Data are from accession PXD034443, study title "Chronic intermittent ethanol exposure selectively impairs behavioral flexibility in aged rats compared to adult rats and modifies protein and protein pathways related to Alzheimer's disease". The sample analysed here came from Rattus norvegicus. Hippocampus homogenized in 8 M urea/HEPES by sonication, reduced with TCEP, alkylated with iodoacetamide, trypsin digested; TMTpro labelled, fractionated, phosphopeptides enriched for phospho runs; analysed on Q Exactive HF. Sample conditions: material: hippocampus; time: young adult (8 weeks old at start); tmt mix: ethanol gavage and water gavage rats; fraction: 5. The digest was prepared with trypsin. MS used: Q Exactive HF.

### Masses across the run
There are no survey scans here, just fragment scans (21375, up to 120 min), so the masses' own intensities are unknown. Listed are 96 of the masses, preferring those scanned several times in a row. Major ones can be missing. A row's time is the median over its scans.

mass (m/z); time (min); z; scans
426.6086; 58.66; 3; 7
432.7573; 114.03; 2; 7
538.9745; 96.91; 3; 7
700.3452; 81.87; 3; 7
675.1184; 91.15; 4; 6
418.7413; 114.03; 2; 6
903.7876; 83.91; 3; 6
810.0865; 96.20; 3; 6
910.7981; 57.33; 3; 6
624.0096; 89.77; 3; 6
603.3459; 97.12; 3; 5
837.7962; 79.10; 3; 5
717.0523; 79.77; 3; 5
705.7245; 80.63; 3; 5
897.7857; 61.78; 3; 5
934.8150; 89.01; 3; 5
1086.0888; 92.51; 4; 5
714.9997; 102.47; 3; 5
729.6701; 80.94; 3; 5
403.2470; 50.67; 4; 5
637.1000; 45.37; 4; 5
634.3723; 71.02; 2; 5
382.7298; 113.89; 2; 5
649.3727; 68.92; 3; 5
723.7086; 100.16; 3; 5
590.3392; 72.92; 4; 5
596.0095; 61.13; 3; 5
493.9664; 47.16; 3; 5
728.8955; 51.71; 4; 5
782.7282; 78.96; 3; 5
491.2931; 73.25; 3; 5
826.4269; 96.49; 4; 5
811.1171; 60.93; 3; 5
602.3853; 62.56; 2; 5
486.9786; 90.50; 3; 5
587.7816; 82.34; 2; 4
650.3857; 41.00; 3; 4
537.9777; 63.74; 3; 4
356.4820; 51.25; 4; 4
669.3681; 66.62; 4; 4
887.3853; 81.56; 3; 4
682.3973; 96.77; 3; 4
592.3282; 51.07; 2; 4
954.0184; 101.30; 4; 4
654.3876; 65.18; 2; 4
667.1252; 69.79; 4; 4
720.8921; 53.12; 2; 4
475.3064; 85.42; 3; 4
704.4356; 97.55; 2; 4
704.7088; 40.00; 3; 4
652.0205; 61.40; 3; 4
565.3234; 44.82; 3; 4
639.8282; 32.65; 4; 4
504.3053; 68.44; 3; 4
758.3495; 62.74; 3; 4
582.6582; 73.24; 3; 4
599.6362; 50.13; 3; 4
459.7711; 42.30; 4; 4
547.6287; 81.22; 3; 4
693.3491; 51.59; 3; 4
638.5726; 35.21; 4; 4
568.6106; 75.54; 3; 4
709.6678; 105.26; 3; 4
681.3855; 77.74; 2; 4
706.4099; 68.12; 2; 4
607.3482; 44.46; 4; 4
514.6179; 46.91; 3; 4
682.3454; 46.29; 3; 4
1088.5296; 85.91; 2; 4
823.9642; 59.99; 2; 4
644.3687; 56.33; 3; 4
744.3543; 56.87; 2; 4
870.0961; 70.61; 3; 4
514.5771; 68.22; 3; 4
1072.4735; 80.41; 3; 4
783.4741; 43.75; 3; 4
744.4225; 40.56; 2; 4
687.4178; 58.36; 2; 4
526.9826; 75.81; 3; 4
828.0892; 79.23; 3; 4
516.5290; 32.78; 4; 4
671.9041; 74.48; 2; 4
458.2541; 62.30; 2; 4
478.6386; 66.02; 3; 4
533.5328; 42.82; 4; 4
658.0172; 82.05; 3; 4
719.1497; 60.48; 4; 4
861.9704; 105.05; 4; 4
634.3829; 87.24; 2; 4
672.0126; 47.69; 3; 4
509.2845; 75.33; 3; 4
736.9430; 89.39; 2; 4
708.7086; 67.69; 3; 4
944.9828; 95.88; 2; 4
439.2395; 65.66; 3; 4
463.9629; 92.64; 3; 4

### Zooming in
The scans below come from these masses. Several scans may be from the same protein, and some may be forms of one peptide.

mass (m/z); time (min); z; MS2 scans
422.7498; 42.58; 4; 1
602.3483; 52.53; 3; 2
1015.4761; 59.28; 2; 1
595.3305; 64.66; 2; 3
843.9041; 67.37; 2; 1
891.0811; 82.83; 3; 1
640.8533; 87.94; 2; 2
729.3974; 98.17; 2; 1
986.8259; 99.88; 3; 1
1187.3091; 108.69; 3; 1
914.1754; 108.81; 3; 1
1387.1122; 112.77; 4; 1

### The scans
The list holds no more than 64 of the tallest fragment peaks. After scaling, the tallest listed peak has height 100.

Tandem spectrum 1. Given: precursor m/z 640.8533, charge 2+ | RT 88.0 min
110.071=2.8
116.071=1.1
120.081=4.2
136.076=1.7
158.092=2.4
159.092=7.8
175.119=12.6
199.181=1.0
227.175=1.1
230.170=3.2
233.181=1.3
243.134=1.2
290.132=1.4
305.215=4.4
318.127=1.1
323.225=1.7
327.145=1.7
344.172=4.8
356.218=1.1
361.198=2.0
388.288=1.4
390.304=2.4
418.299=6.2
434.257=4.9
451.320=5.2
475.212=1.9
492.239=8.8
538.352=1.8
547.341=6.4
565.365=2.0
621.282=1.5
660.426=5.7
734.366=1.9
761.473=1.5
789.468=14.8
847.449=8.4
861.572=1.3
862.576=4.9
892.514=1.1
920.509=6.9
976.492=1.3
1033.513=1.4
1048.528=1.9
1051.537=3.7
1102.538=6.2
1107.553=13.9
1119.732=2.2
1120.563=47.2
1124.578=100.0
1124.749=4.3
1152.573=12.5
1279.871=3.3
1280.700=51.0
Ion assignments: 175.119 = y1 +R; 361.198 = y2 +W; 492.239 = y3 +M; 621.282 = y4 +E; 734.366 = y5 +I; 847.449 = y6 +L; 434.257 = b1 +(tmtpro)-E; 547.341 = b2 +L; 660.426 = b3 +I; 789.468 = b4 +E; 920.509 = b5 +M; 158.092 = y1-NH3; 344.172 = y2-NH3; 475.212 = y3-NH3; 761.473 = a4; 892.514 = a5; 1280.700 = prec; 356.218 = internal LIE; 159.092 = immonium W; 305.215 = tag ion
Peptide call: (tmtpro)-ELIEMWR (confident)

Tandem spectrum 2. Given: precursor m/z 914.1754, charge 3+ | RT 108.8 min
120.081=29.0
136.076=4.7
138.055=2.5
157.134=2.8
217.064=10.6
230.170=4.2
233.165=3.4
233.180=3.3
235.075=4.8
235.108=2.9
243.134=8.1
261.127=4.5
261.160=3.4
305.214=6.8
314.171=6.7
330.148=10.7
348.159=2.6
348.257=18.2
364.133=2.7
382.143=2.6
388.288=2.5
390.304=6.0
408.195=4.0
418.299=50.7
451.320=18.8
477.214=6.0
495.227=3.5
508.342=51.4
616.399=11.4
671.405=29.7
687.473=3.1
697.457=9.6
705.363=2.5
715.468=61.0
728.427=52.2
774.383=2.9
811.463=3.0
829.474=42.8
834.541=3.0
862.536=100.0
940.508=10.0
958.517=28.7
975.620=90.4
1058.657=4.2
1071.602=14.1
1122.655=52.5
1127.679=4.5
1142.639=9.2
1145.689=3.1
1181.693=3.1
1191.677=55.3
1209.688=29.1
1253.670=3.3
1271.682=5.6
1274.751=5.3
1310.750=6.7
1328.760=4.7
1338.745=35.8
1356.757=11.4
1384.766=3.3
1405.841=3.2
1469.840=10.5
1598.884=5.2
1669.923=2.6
Ion assignments: 451.320 = y1 +K(tmtpro); 508.342 = y2 +G; 671.405 = y3 +Y; 728.427 = y4 +G; 829.474 = y5 +T; 958.517 = y6 +E; 1071.602 = y7 +L; 1142.639 = y8 +A; 1271.682 = y9 +E; 1384.766 = y10 +L; 418.299 = b1 +(tmtpro)-I; 616.399 = b3 +PT; 715.468 = b4 +V; 862.536 = b5 +F; 975.620 = b6 +L; 1122.655 = b7 +M(ox); 1209.688 = b8 +S; 1356.757 = b9 +F; 1469.840 = b10 +L; 1598.884 = b11 +E; 1669.923 = b12 +A; 811.463 = y5-H2O; 940.508 = y6-H2O; 1253.670 = y9-H2O; 697.457 = b4-H2O; 1058.657 = b7-CH4SO; 1145.689 = b8-CH4SO; 1191.677 = b8-H2O; 1338.745 = b9-H2O; 1405.841 = b10-CH4SO; 390.304 = a1; 687.473 = a4; 834.541 = a5; 1181.693 = a8; 1328.760 = a9; 217.064 = internal M(ox)S-H2O; 233.165 = internal FL-CO; 235.075 = internal M(ox)S; 235.108 = internal SF; 243.134 = internal LE; 261.127 = internal LM(ox); 261.160 = internal FL; 314.171 = internal LEA; 330.148 = internal LM(ox)S-H2O; 348.159 = internal LM(ox)S; 364.133 = internal M(ox)SF-H2O; 382.143 = internal M(ox)SF; 408.195 = internal FLM(ox); 495.227 = internal FLM(ox)S; 705.363 = internal PTVFLM(ox); 120.081 = immonium F; 136.076 = immonium Y; 305.214 = tag ion
Peptide call: (tmtpro)-IPTVFLM(ox)SFLEALETGYGK(tmtpro) (confident)

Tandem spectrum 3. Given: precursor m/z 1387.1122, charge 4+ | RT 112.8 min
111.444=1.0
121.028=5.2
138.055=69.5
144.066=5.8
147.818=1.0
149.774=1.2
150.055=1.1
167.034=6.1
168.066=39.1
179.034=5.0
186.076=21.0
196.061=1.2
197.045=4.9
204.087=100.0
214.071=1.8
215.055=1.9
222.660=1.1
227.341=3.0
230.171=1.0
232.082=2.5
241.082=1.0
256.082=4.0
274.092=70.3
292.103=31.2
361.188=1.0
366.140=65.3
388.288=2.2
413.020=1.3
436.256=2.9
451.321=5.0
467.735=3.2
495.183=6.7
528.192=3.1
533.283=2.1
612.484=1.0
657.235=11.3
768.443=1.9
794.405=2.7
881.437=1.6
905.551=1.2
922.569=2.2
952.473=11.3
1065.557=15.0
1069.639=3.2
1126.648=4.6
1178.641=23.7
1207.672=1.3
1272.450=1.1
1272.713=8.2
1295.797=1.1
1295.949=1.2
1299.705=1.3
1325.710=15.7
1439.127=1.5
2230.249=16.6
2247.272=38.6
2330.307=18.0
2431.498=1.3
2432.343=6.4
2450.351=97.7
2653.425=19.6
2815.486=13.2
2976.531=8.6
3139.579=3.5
Ion assignments: 451.321 = y1 +K(tmtpro); 922.569 = y5; 1069.639 = y6 +F; 1295.797 = y8 +LI; 436.256 = b1 +(tmtpro)-M; 794.405 = b4 +TQE; 881.437 = b5 +S; 952.473 = b6 +A; 1065.557 = b7 +L; 1178.641 = b8 +I; 1325.710 = b9 +F; 138.055 = HexNAc fragment oxonium; 144.066 = HexNAc fragment oxonium; 168.066 = HexNAc-2H2O oxonium; 186.076 = HexNAc-H2O oxonium; 204.087 = HexNAc oxonium; 274.092 = NeuAc-H2O oxonium; 292.103 = NeuAc oxonium; 366.140 = HexHexNAc oxonium; 528.192 = Hex2HexNAc oxonium; 657.235 = HexHexNAcNeuAc oxonium; 2247.272 = Y0; 2450.351 = Y1; 2653.425 = Y2; 2815.486 = Y3; 3139.579 = Y5
Peptide call: (tmtpro)-MTQESALIFPFLNK(tmtpro) with an N-glycan of about 3298 Da, composition not settled (fairly confident)

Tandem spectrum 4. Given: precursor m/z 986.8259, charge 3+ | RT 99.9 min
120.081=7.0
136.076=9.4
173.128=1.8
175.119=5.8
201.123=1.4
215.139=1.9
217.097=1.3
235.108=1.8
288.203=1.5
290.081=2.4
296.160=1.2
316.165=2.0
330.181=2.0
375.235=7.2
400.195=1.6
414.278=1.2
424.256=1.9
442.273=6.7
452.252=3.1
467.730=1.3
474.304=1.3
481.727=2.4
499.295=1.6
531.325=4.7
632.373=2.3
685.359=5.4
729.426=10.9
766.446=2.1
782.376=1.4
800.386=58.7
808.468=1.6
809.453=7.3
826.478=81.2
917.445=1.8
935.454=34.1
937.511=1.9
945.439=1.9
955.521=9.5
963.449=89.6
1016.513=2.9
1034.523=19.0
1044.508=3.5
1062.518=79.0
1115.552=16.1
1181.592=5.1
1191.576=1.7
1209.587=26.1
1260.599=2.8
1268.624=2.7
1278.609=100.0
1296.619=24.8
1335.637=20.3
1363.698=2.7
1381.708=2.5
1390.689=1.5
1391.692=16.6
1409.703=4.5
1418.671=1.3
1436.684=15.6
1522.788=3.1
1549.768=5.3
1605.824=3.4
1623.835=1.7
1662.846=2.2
Ion assignments: 175.119 = y1 +R; 288.203 = y2 +L; 375.235 = y3 +S; 474.304 = y4 +V; 531.325 = y5 +G; 632.373 = y6 +T; 729.426 = y7 +P; 826.478 = y8 +P; 955.521 = y9 +E; 1115.552 = y10 +C(cam); 1278.609 = y11 +Y; 1335.637 = y12 +G; 1436.684 = y13 +T; 1549.768 = y14 +L; 1662.846 = y15 +L; 442.273 = b1 +(tmtpro)-H; 499.295 = b2 +G; 685.359 = b4 +GE; 800.386 = b5 +D; 963.449 = b6 +Y; 1062.518 = b7 +V; 1209.587 = b8 +F; 1296.619 = b9 +S; 1409.703 = b10 +L; 1522.788 = b11 +L; 1623.835 = b12 +T; 808.468 = y8-H2O; 809.453 = y8-NH3; 937.511 = y9-H2O; 1260.599 = y11-H2O; 1418.671 = y13-H2O; 782.376 = b5-H2O; 945.439 = b6-H2O; 1044.508 = b7-H2O; 1191.576 = b8-H2O; 1391.692 = b10-H2O; 1605.824 = b12-H2O; 414.278 = a1; 935.454 = a6; 1034.523 = a7; 1181.592 = a8; 1268.624 = a9; 1381.708 = a10; 173.128 = internal SL-CO; 201.123 = internal SL; 215.139 = internal LT; 217.097 = internal FS-H2O; 235.108 = internal FS; 290.081 = internal C(cam)E; 296.160 = internal PPT; 452.252 = internal PPTGV; 120.081 = immonium F; 136.076 = immonium Y
Peptide call: (tmtpro)-HGGEDYVFSLLTGYC(cam)EPPTGVSLR (confident)

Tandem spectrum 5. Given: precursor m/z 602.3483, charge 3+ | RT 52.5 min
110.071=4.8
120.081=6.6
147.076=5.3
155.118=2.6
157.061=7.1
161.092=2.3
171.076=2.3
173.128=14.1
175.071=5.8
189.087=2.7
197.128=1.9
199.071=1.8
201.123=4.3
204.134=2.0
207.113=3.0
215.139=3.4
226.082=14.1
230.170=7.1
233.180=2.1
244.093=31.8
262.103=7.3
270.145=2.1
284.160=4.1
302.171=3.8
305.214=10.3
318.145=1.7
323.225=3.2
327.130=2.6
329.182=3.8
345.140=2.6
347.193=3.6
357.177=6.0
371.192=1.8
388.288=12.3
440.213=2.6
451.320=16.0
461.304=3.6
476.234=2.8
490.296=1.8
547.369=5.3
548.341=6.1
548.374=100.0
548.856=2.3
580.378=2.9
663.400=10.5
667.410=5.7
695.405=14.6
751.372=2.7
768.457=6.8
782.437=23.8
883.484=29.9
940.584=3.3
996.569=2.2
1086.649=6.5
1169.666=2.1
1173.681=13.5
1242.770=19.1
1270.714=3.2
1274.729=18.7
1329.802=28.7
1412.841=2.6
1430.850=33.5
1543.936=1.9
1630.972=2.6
Ion assignments: 451.320 = y1 +K(tmtpro); 548.374 = y2 +P; 663.400 = y3 +D; 1242.770 = y5 +FK(tmtpro); 1329.802 = y6 +S; 1430.850 = y7 +T; 1543.936 = y8 +I; 1630.972 = y9 +S; 175.071 = b2 +SS; 262.103 = b3 +S; 476.234 = b5 +IT; 1412.841 = y7-H2O; 157.061 = b2-H2O; 244.093 = b3-H2O; 357.177 = b4-H2O; 147.076 = a2; 161.092 = internal TS-CO; 171.076 = internal TS-H2O; 173.128 = internal SI-CO; 189.087 = internal TS; 197.128 = internal IT-H2O; 201.123 = internal SI; 215.139 = internal IT; 284.160 = internal SIT-H2O; 302.171 = internal SIT; 580.378 = internal FK(tmtpro); 667.410 = internal SFK(tmtpro); 695.405 = internal FK(tmtpro)D; 768.457 = internal TSFK(tmtpro); 782.437 = internal SFK(tmtpro)D; 120.081 = immonium F; 305.214 = tag ion
Peptide call: SSSITSFK(tmtpro)DPK(tmtpro) (confident)

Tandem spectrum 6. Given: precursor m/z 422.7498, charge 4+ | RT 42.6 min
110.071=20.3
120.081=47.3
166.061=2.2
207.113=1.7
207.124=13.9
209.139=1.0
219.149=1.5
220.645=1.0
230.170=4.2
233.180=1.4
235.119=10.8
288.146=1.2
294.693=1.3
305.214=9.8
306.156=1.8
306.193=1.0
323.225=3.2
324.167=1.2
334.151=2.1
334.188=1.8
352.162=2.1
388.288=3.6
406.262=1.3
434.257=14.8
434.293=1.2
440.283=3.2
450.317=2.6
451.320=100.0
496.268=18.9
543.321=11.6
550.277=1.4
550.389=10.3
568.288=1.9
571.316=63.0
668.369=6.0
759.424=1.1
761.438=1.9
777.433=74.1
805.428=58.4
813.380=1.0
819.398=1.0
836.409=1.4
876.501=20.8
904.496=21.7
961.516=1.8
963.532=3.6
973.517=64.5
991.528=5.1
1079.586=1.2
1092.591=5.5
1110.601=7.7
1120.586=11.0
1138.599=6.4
Ion assignments: 451.320 = y1 +K(tmtpro); 550.389 = y2 +V; 434.257 = b1 +(tmtpro)-E; 571.316 = b2 +H; 668.369 = b3 +P; 805.428 = b4 +H; 904.496 = b5 +V; 991.528 = b6 +S; 496.268 = b6++; 1138.599 = b7 +F; 434.293 = y1-NH3; 973.517 = b6-H2O; 1120.586 = b7-H2O; 406.262 = a1; 543.321 = a2; 777.433 = a4; 876.501 = a5; 963.532 = a6; 1110.601 = a7; 207.124 = internal HP-CO; 235.119 = internal HP; 306.156 = internal HVS-H2O; 324.167 = internal HVS; 334.188 = internal PHV; 568.288 = internal PHVSF; 110.071 = immonium H; 120.081 = immonium F; 305.214 = tag ion
Peptide call: (tmtpro)-EHPHVSFVK(tmtpro) (confident)

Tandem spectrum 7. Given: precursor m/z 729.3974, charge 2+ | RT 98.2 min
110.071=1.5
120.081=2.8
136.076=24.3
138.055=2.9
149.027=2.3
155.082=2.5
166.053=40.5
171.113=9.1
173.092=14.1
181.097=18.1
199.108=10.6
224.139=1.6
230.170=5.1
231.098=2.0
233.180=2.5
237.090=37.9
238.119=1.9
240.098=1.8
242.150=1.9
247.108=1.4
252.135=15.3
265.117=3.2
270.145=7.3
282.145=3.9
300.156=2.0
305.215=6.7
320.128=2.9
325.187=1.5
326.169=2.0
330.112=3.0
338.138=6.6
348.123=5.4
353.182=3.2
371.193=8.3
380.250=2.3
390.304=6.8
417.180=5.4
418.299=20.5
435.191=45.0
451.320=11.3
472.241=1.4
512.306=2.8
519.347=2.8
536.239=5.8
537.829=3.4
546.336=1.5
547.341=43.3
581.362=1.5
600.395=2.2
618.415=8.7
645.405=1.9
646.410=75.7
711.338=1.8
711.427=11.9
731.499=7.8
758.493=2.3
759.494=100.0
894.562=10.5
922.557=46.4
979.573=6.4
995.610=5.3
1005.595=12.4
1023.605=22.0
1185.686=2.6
Ion assignments: 166.053 = y1 +M(ox); 237.090 = y2 +A; 338.138 = y3 +T; 435.191 = y4 +P; 536.239 = y5 +T; 418.299 = b1 +(tmtpro)-I; 547.341 = b2 +E; 646.410 = b3 +V; 759.494 = b4 +L; 922.557 = b5 +Y; 1023.605 = b6 +T; 173.092 = y2-CH4SO; 320.128 = y3-H2O; 371.193 = y4-CH4SO; 417.180 = y4-H2O; 472.241 = y5-CH4SO; 1005.595 = b6-H2O; 390.304 = a1; 519.347 = a2; 618.415 = a3; 731.499 = a4; 894.562 = a5; 995.610 = a6; 171.113 = internal TP-CO; 181.097 = internal TP-H2O; 199.108 = internal TP; 247.108 = internal YT-H2O; 252.135 = internal PTA-H2O; 265.117 = internal YT; 270.145 = internal PTA; 282.145 = internal TPT-H2O; 300.156 = internal TPT; 136.076 = immonium Y; 305.215 = tag ion
Peptide call: (tmtpro)-IEVLYTPTAM(ox) (confident)

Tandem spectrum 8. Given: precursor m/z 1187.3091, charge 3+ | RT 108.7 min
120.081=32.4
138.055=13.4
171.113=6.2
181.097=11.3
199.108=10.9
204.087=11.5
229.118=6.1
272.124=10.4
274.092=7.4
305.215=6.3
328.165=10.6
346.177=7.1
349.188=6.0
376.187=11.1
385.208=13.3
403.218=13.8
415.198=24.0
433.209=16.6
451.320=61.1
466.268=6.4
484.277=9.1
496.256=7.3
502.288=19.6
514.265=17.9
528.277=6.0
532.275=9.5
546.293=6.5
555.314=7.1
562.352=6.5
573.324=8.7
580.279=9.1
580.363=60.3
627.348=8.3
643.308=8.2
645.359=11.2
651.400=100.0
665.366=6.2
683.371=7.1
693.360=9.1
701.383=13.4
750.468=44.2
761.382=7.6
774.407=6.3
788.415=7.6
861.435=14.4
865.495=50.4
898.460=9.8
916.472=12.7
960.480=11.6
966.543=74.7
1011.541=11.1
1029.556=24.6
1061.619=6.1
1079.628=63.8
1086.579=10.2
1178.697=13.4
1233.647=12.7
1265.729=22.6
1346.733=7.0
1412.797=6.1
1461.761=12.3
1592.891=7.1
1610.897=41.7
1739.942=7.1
Ion assignments: 451.320 = y1 +K(tmtpro); 580.363 = y2 +E; 651.400 = y3 +A; 750.468 = y4 +V; 865.495 = y5 +D; 966.543 = y6 +T; 1079.628 = y7 +L; 1178.697 = y8 +V; 1265.729 = y9 +S; 1412.797 = y10 +F; 1610.897 = y12 +PT; 1739.942 = y13 +E; 403.218 = b4; 502.288 = b5 +V; 573.324 = b6 +A; 701.383 = b7 +Q; 788.415 = b8 +S; 916.472 = b9 +Q; 1029.556 = b10 +I; 1086.579 = b11 +G; 1233.647 = b12 +F; 1346.733 = b13 +I; 1461.761 = b14 +D; 562.352 = y2-H2O; 1061.619 = y7-H2O; 1592.891 = y12-H2O; 272.124 = b3-H2O; 385.208 = b4-H2O; 484.277 = b5-H2O; 555.314 = b6-H2O; 683.371 = b7-H2O; 898.460 = b9-H2O; 1011.541 = b10-H2O; 171.113 = internal VA; 181.097 = internal PT-H2O; 199.108 = internal PT; 229.118 = internal ID; 328.165 = internal PTF-H2O; 346.177 = internal PTF; 376.187 = internal FID; 433.209 = internal GFID; 532.275 = internal PTFSV; 645.359 = internal PTFSVL; 120.081 = immonium F; 305.215 = tag ion
Peptide call: TSTLVAQSQIGFIDFIVEPTFSVLTDVAEK(tmtpro) (confident)

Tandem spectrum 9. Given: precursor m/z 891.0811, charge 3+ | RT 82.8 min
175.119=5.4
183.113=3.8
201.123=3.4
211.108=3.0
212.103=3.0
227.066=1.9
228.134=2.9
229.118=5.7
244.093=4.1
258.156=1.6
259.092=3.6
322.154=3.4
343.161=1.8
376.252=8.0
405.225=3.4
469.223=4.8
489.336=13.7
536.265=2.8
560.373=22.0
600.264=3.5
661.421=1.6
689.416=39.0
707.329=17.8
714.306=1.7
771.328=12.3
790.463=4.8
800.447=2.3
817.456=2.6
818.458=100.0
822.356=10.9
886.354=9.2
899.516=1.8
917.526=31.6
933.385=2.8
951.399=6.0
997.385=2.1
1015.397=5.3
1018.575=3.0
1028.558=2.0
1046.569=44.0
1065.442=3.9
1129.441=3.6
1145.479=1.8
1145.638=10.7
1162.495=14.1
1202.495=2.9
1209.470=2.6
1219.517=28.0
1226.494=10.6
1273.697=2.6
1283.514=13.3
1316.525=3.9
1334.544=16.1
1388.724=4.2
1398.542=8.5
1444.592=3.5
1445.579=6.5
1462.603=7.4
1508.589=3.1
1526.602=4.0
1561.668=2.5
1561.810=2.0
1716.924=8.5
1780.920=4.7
Ion assignments: 175.119 = y1 +R; 322.154 = y2 +M(ox); 469.223 = y3 +F; 600.264 = y4 +M; 714.306 = y5 +N; 771.328 = y6 +G; 886.354 = y7 +D; 1015.397 = y8 +E; 1129.441 = y9 +N; 1226.494 = y10 +P; 1283.514 = y11 +G; 1398.542 = y12 +D; 1526.602 = y13 +Q; 376.252 = b1 +(tmtpro)-A; 489.336 = b2 +L; 560.373 = b3 +A; 689.416 = b4 +E; 818.458 = b5 +E; 917.526 = b6 +V; 1046.569 = b7 +E; 1145.638 = b8 +V; 1273.697 = b9 +Q; 1388.724 = b10 +D; 258.156 = y2-CH4SO; 405.225 = y3-CH4SO; 536.265 = y4-CH4SO; 707.329 = y6-CH4SO; 822.356 = y7-CH4SO; 951.399 = y8-CH4SO; 997.385 = y8-H2O; 1065.442 = y9-CH4SO; 1162.495 = y10-CH4SO; 1209.470 = y10-NH3; 1219.517 = y11-CH4SO; 1334.544 = y12-CH4SO; 1462.603 = y13-CH4SO; 1508.589 = y13-H2O; 1561.668 = y14-CH4SO; 800.447 = b5-H2O; 899.516 = b6-H2O; 1028.558 = b7-H2O; 661.421 = a4; 790.463 = a5; 1018.575 = a7; 201.123 = internal EV-CO; 211.108 = internal EV-H2O; 212.103 = internal PN; 228.134 = internal VQ; 229.118 = internal EV; 244.093 = internal QD; 259.092 = internal EE; 343.161 = internal VQD
Peptide call: (tmtpro)-ALAEEVEVQDGPNEDGNMFM(ox)R (confident)

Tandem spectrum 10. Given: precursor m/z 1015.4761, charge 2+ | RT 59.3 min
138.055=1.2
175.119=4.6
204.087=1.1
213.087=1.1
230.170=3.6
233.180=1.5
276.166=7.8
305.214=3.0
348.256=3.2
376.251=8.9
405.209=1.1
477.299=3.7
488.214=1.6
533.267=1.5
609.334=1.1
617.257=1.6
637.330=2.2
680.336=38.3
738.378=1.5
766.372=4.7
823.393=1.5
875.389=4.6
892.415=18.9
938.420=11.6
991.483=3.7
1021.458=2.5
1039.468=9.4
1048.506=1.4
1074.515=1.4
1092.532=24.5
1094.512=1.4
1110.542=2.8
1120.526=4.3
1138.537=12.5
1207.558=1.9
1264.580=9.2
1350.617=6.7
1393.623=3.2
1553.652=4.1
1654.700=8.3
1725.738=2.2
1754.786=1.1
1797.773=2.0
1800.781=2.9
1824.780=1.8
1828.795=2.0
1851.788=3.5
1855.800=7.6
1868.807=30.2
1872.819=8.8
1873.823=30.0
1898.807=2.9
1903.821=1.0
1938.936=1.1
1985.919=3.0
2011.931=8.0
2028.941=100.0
Ion assignments: 175.119 = y1 +R; 276.166 = y2 +T; 405.209 = y3 +E; 533.267 = y4 +Q; 680.336 = y5 +F; 892.415 = y7 +PD; 991.483 = y8 +V; 1092.532 = y9 +T; 1207.558 = y10 +D; 1264.580 = y11 +G; 1393.623 = y12 +E; 1553.652 = y13 +C(cam); 1654.700 = y14 +T; 376.251 = b1 +(tmtpro)-A; 477.299 = b2 +T; 637.330 = b3 +C(cam); 766.372 = b4 +E; 823.393 = b5 +G; 938.420 = b6 +D; 1039.468 = b7 +T; 1138.537 = b8 +V; 1350.617 = b10 +PD; 1754.786 = b13 +FQE; 875.389 = y7-NH3; 1074.515 = y9-H2O; 1021.458 = b7-H2O; 1120.526 = b8-H2O; 348.256 = a1; 609.334 = a3; 738.378 = a4; 1110.542 = a8; 213.087 = internal PD; 488.214 = internal PDFQ; 617.257 = internal PDFQE; 305.214 = tag ion
Peptide call: (tmtpro)-ATC(cam)EGDTVPDFQETR (confident)

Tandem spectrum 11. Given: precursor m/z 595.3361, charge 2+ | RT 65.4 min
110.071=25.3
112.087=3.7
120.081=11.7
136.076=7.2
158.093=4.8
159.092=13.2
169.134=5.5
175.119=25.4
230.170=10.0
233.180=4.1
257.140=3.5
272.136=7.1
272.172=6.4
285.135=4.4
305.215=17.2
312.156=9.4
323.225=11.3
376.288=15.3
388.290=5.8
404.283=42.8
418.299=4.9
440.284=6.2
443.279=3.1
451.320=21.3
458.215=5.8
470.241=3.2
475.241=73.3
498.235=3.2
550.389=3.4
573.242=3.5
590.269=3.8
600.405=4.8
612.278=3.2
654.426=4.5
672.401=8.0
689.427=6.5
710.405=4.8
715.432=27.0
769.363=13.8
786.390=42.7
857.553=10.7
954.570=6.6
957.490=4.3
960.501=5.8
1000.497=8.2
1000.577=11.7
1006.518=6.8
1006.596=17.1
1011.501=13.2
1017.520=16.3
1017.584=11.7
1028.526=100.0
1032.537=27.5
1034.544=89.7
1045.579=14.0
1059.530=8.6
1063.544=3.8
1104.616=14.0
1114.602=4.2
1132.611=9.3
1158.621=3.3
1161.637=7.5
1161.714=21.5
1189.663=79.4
Ion assignments: 175.119 = y1 +R; 475.241 = y3 +WN; 590.269 = y4 +D; 786.390 = y6 +PV; 404.283 = b1 +(tmtpro)-V; 600.405 = b3 +PV; 715.432 = b4 +D; 158.093 = y1-NH3; 272.136 = y2-NH3; 458.215 = y3-NH3; 573.242 = y4-NH3; 769.363 = y6-NH3; 376.288 = a1; 1189.663 = prec; 312.156 = internal PVD; 498.235 = internal PVDW; 612.278 = internal PVDWN; 112.087 = immonium R-NH3; 159.092 = immonium W; 305.215 = tag ion
Peptide call: (tmtpro)-VPVDWNR (fairly confident)

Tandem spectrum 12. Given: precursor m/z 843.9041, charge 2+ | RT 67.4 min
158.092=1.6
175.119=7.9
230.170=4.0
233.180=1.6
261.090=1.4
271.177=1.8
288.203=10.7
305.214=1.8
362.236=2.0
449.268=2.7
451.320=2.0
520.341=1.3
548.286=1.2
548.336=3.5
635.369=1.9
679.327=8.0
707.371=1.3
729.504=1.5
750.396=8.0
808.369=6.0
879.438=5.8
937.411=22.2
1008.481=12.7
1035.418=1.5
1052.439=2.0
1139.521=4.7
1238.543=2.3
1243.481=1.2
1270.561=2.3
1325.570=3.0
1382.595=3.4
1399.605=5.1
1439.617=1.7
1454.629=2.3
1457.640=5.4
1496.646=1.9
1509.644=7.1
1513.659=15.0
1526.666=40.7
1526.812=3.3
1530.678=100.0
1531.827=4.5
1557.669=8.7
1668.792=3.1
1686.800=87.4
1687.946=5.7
Ion assignments: 175.119 = y1 +R; 288.203 = y2 +L; 548.286 = y4 +ME; 679.327 = y5 +M; 808.369 = y6 +E; 937.411 = y7 +E; 1052.439 = y8 +D; 1238.543 = y10 +VS; 1325.570 = y11 +S; 362.236 = b1 +(tmtpro)-G; 449.268 = b2 +S; 548.336 = b3 +V; 635.369 = b4 +S; 750.396 = b5 +D; 879.438 = b6 +E; 1008.481 = b7 +E; 1139.521 = b8 +M; 1270.561 = b9 +M; 1399.605 = b10 +E; 158.092 = y1-NH3; 271.177 = y2-NH3; 1035.418 = y8-NH3; 520.341 = a3; 1686.800 = prec; 305.214 = tag ion
Peptide call: (tmtpro)-GSVSDEEMMELR (confident)

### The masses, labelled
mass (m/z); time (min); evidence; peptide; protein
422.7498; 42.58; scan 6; (tmtpro)-EHPHVSFVK(tmtpro); Glrx3
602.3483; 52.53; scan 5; SSSITSFK(tmtpro)DPK(tmtpro); Lcp1
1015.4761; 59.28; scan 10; (tmtpro)-ATC(cam)EGDTVPDFQETR; Sh3glb2
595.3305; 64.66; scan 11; (tmtpro)-VPVDWNR; Lcp1
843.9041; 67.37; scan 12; (tmtpro)-GSVSDEEMMELR; Lcp1
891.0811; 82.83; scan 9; (tmtpro)-ALAEEVEVQDGPNEDGNMFM(ox)R; Cyc1
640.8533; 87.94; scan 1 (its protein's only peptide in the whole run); (tmtpro)-ELIEMWR; Trmt10c (rests on one peptide)
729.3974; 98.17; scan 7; (tmtpro)-IEVLYTPTAM(ox); Cadm3
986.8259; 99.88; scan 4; (tmtpro)-HGGEDYVFSLLTGYC(cam)EPPTGVSLR; Cyc1
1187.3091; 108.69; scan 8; TSTLVAQSQIGFIDFIVEPTFSVLTDVAEK(tmtpro); Pde1b
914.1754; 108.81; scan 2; (tmtpro)-IPTVFLM(ox)SFLEALETGYGK(tmtpro); Pde1b
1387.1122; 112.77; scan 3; (tmtpro)-MTQESALIFPFLNK(tmtpro) with an N-glycan of about 3298 Da, composition not settled; Cadm3

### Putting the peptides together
- Scans 2 and 8: 2 peptides of Dual specificity calcium/calmodulin-dependent 3',5'-cyclic nucleotide phosphodiesterase 1B (Pde1b, Q01066). These scans cover residues 198-216 and 412-441 of its 535 residues.
- Scans 3 and 7: 2 peptides of Cell adhesion molecule 3 (Cadm3, Q1WIM3). These scans cover residues 225-234 and 276-289 of its 396 residues.
- Scans 4 and 9: 2 peptides of Cytochrome c-1 (Cyc1, D3ZFQ8). These scans cover residues 148-168 and 206-229 of its 326 residues.
- Scans 5, 11 and 12: 3 peptides of Lymphocyte cytosolic protein 1 (Lcp1, A0A8I6G984). These scans cover residues 96-107, 527-533 and 627-637 of its 719 residues.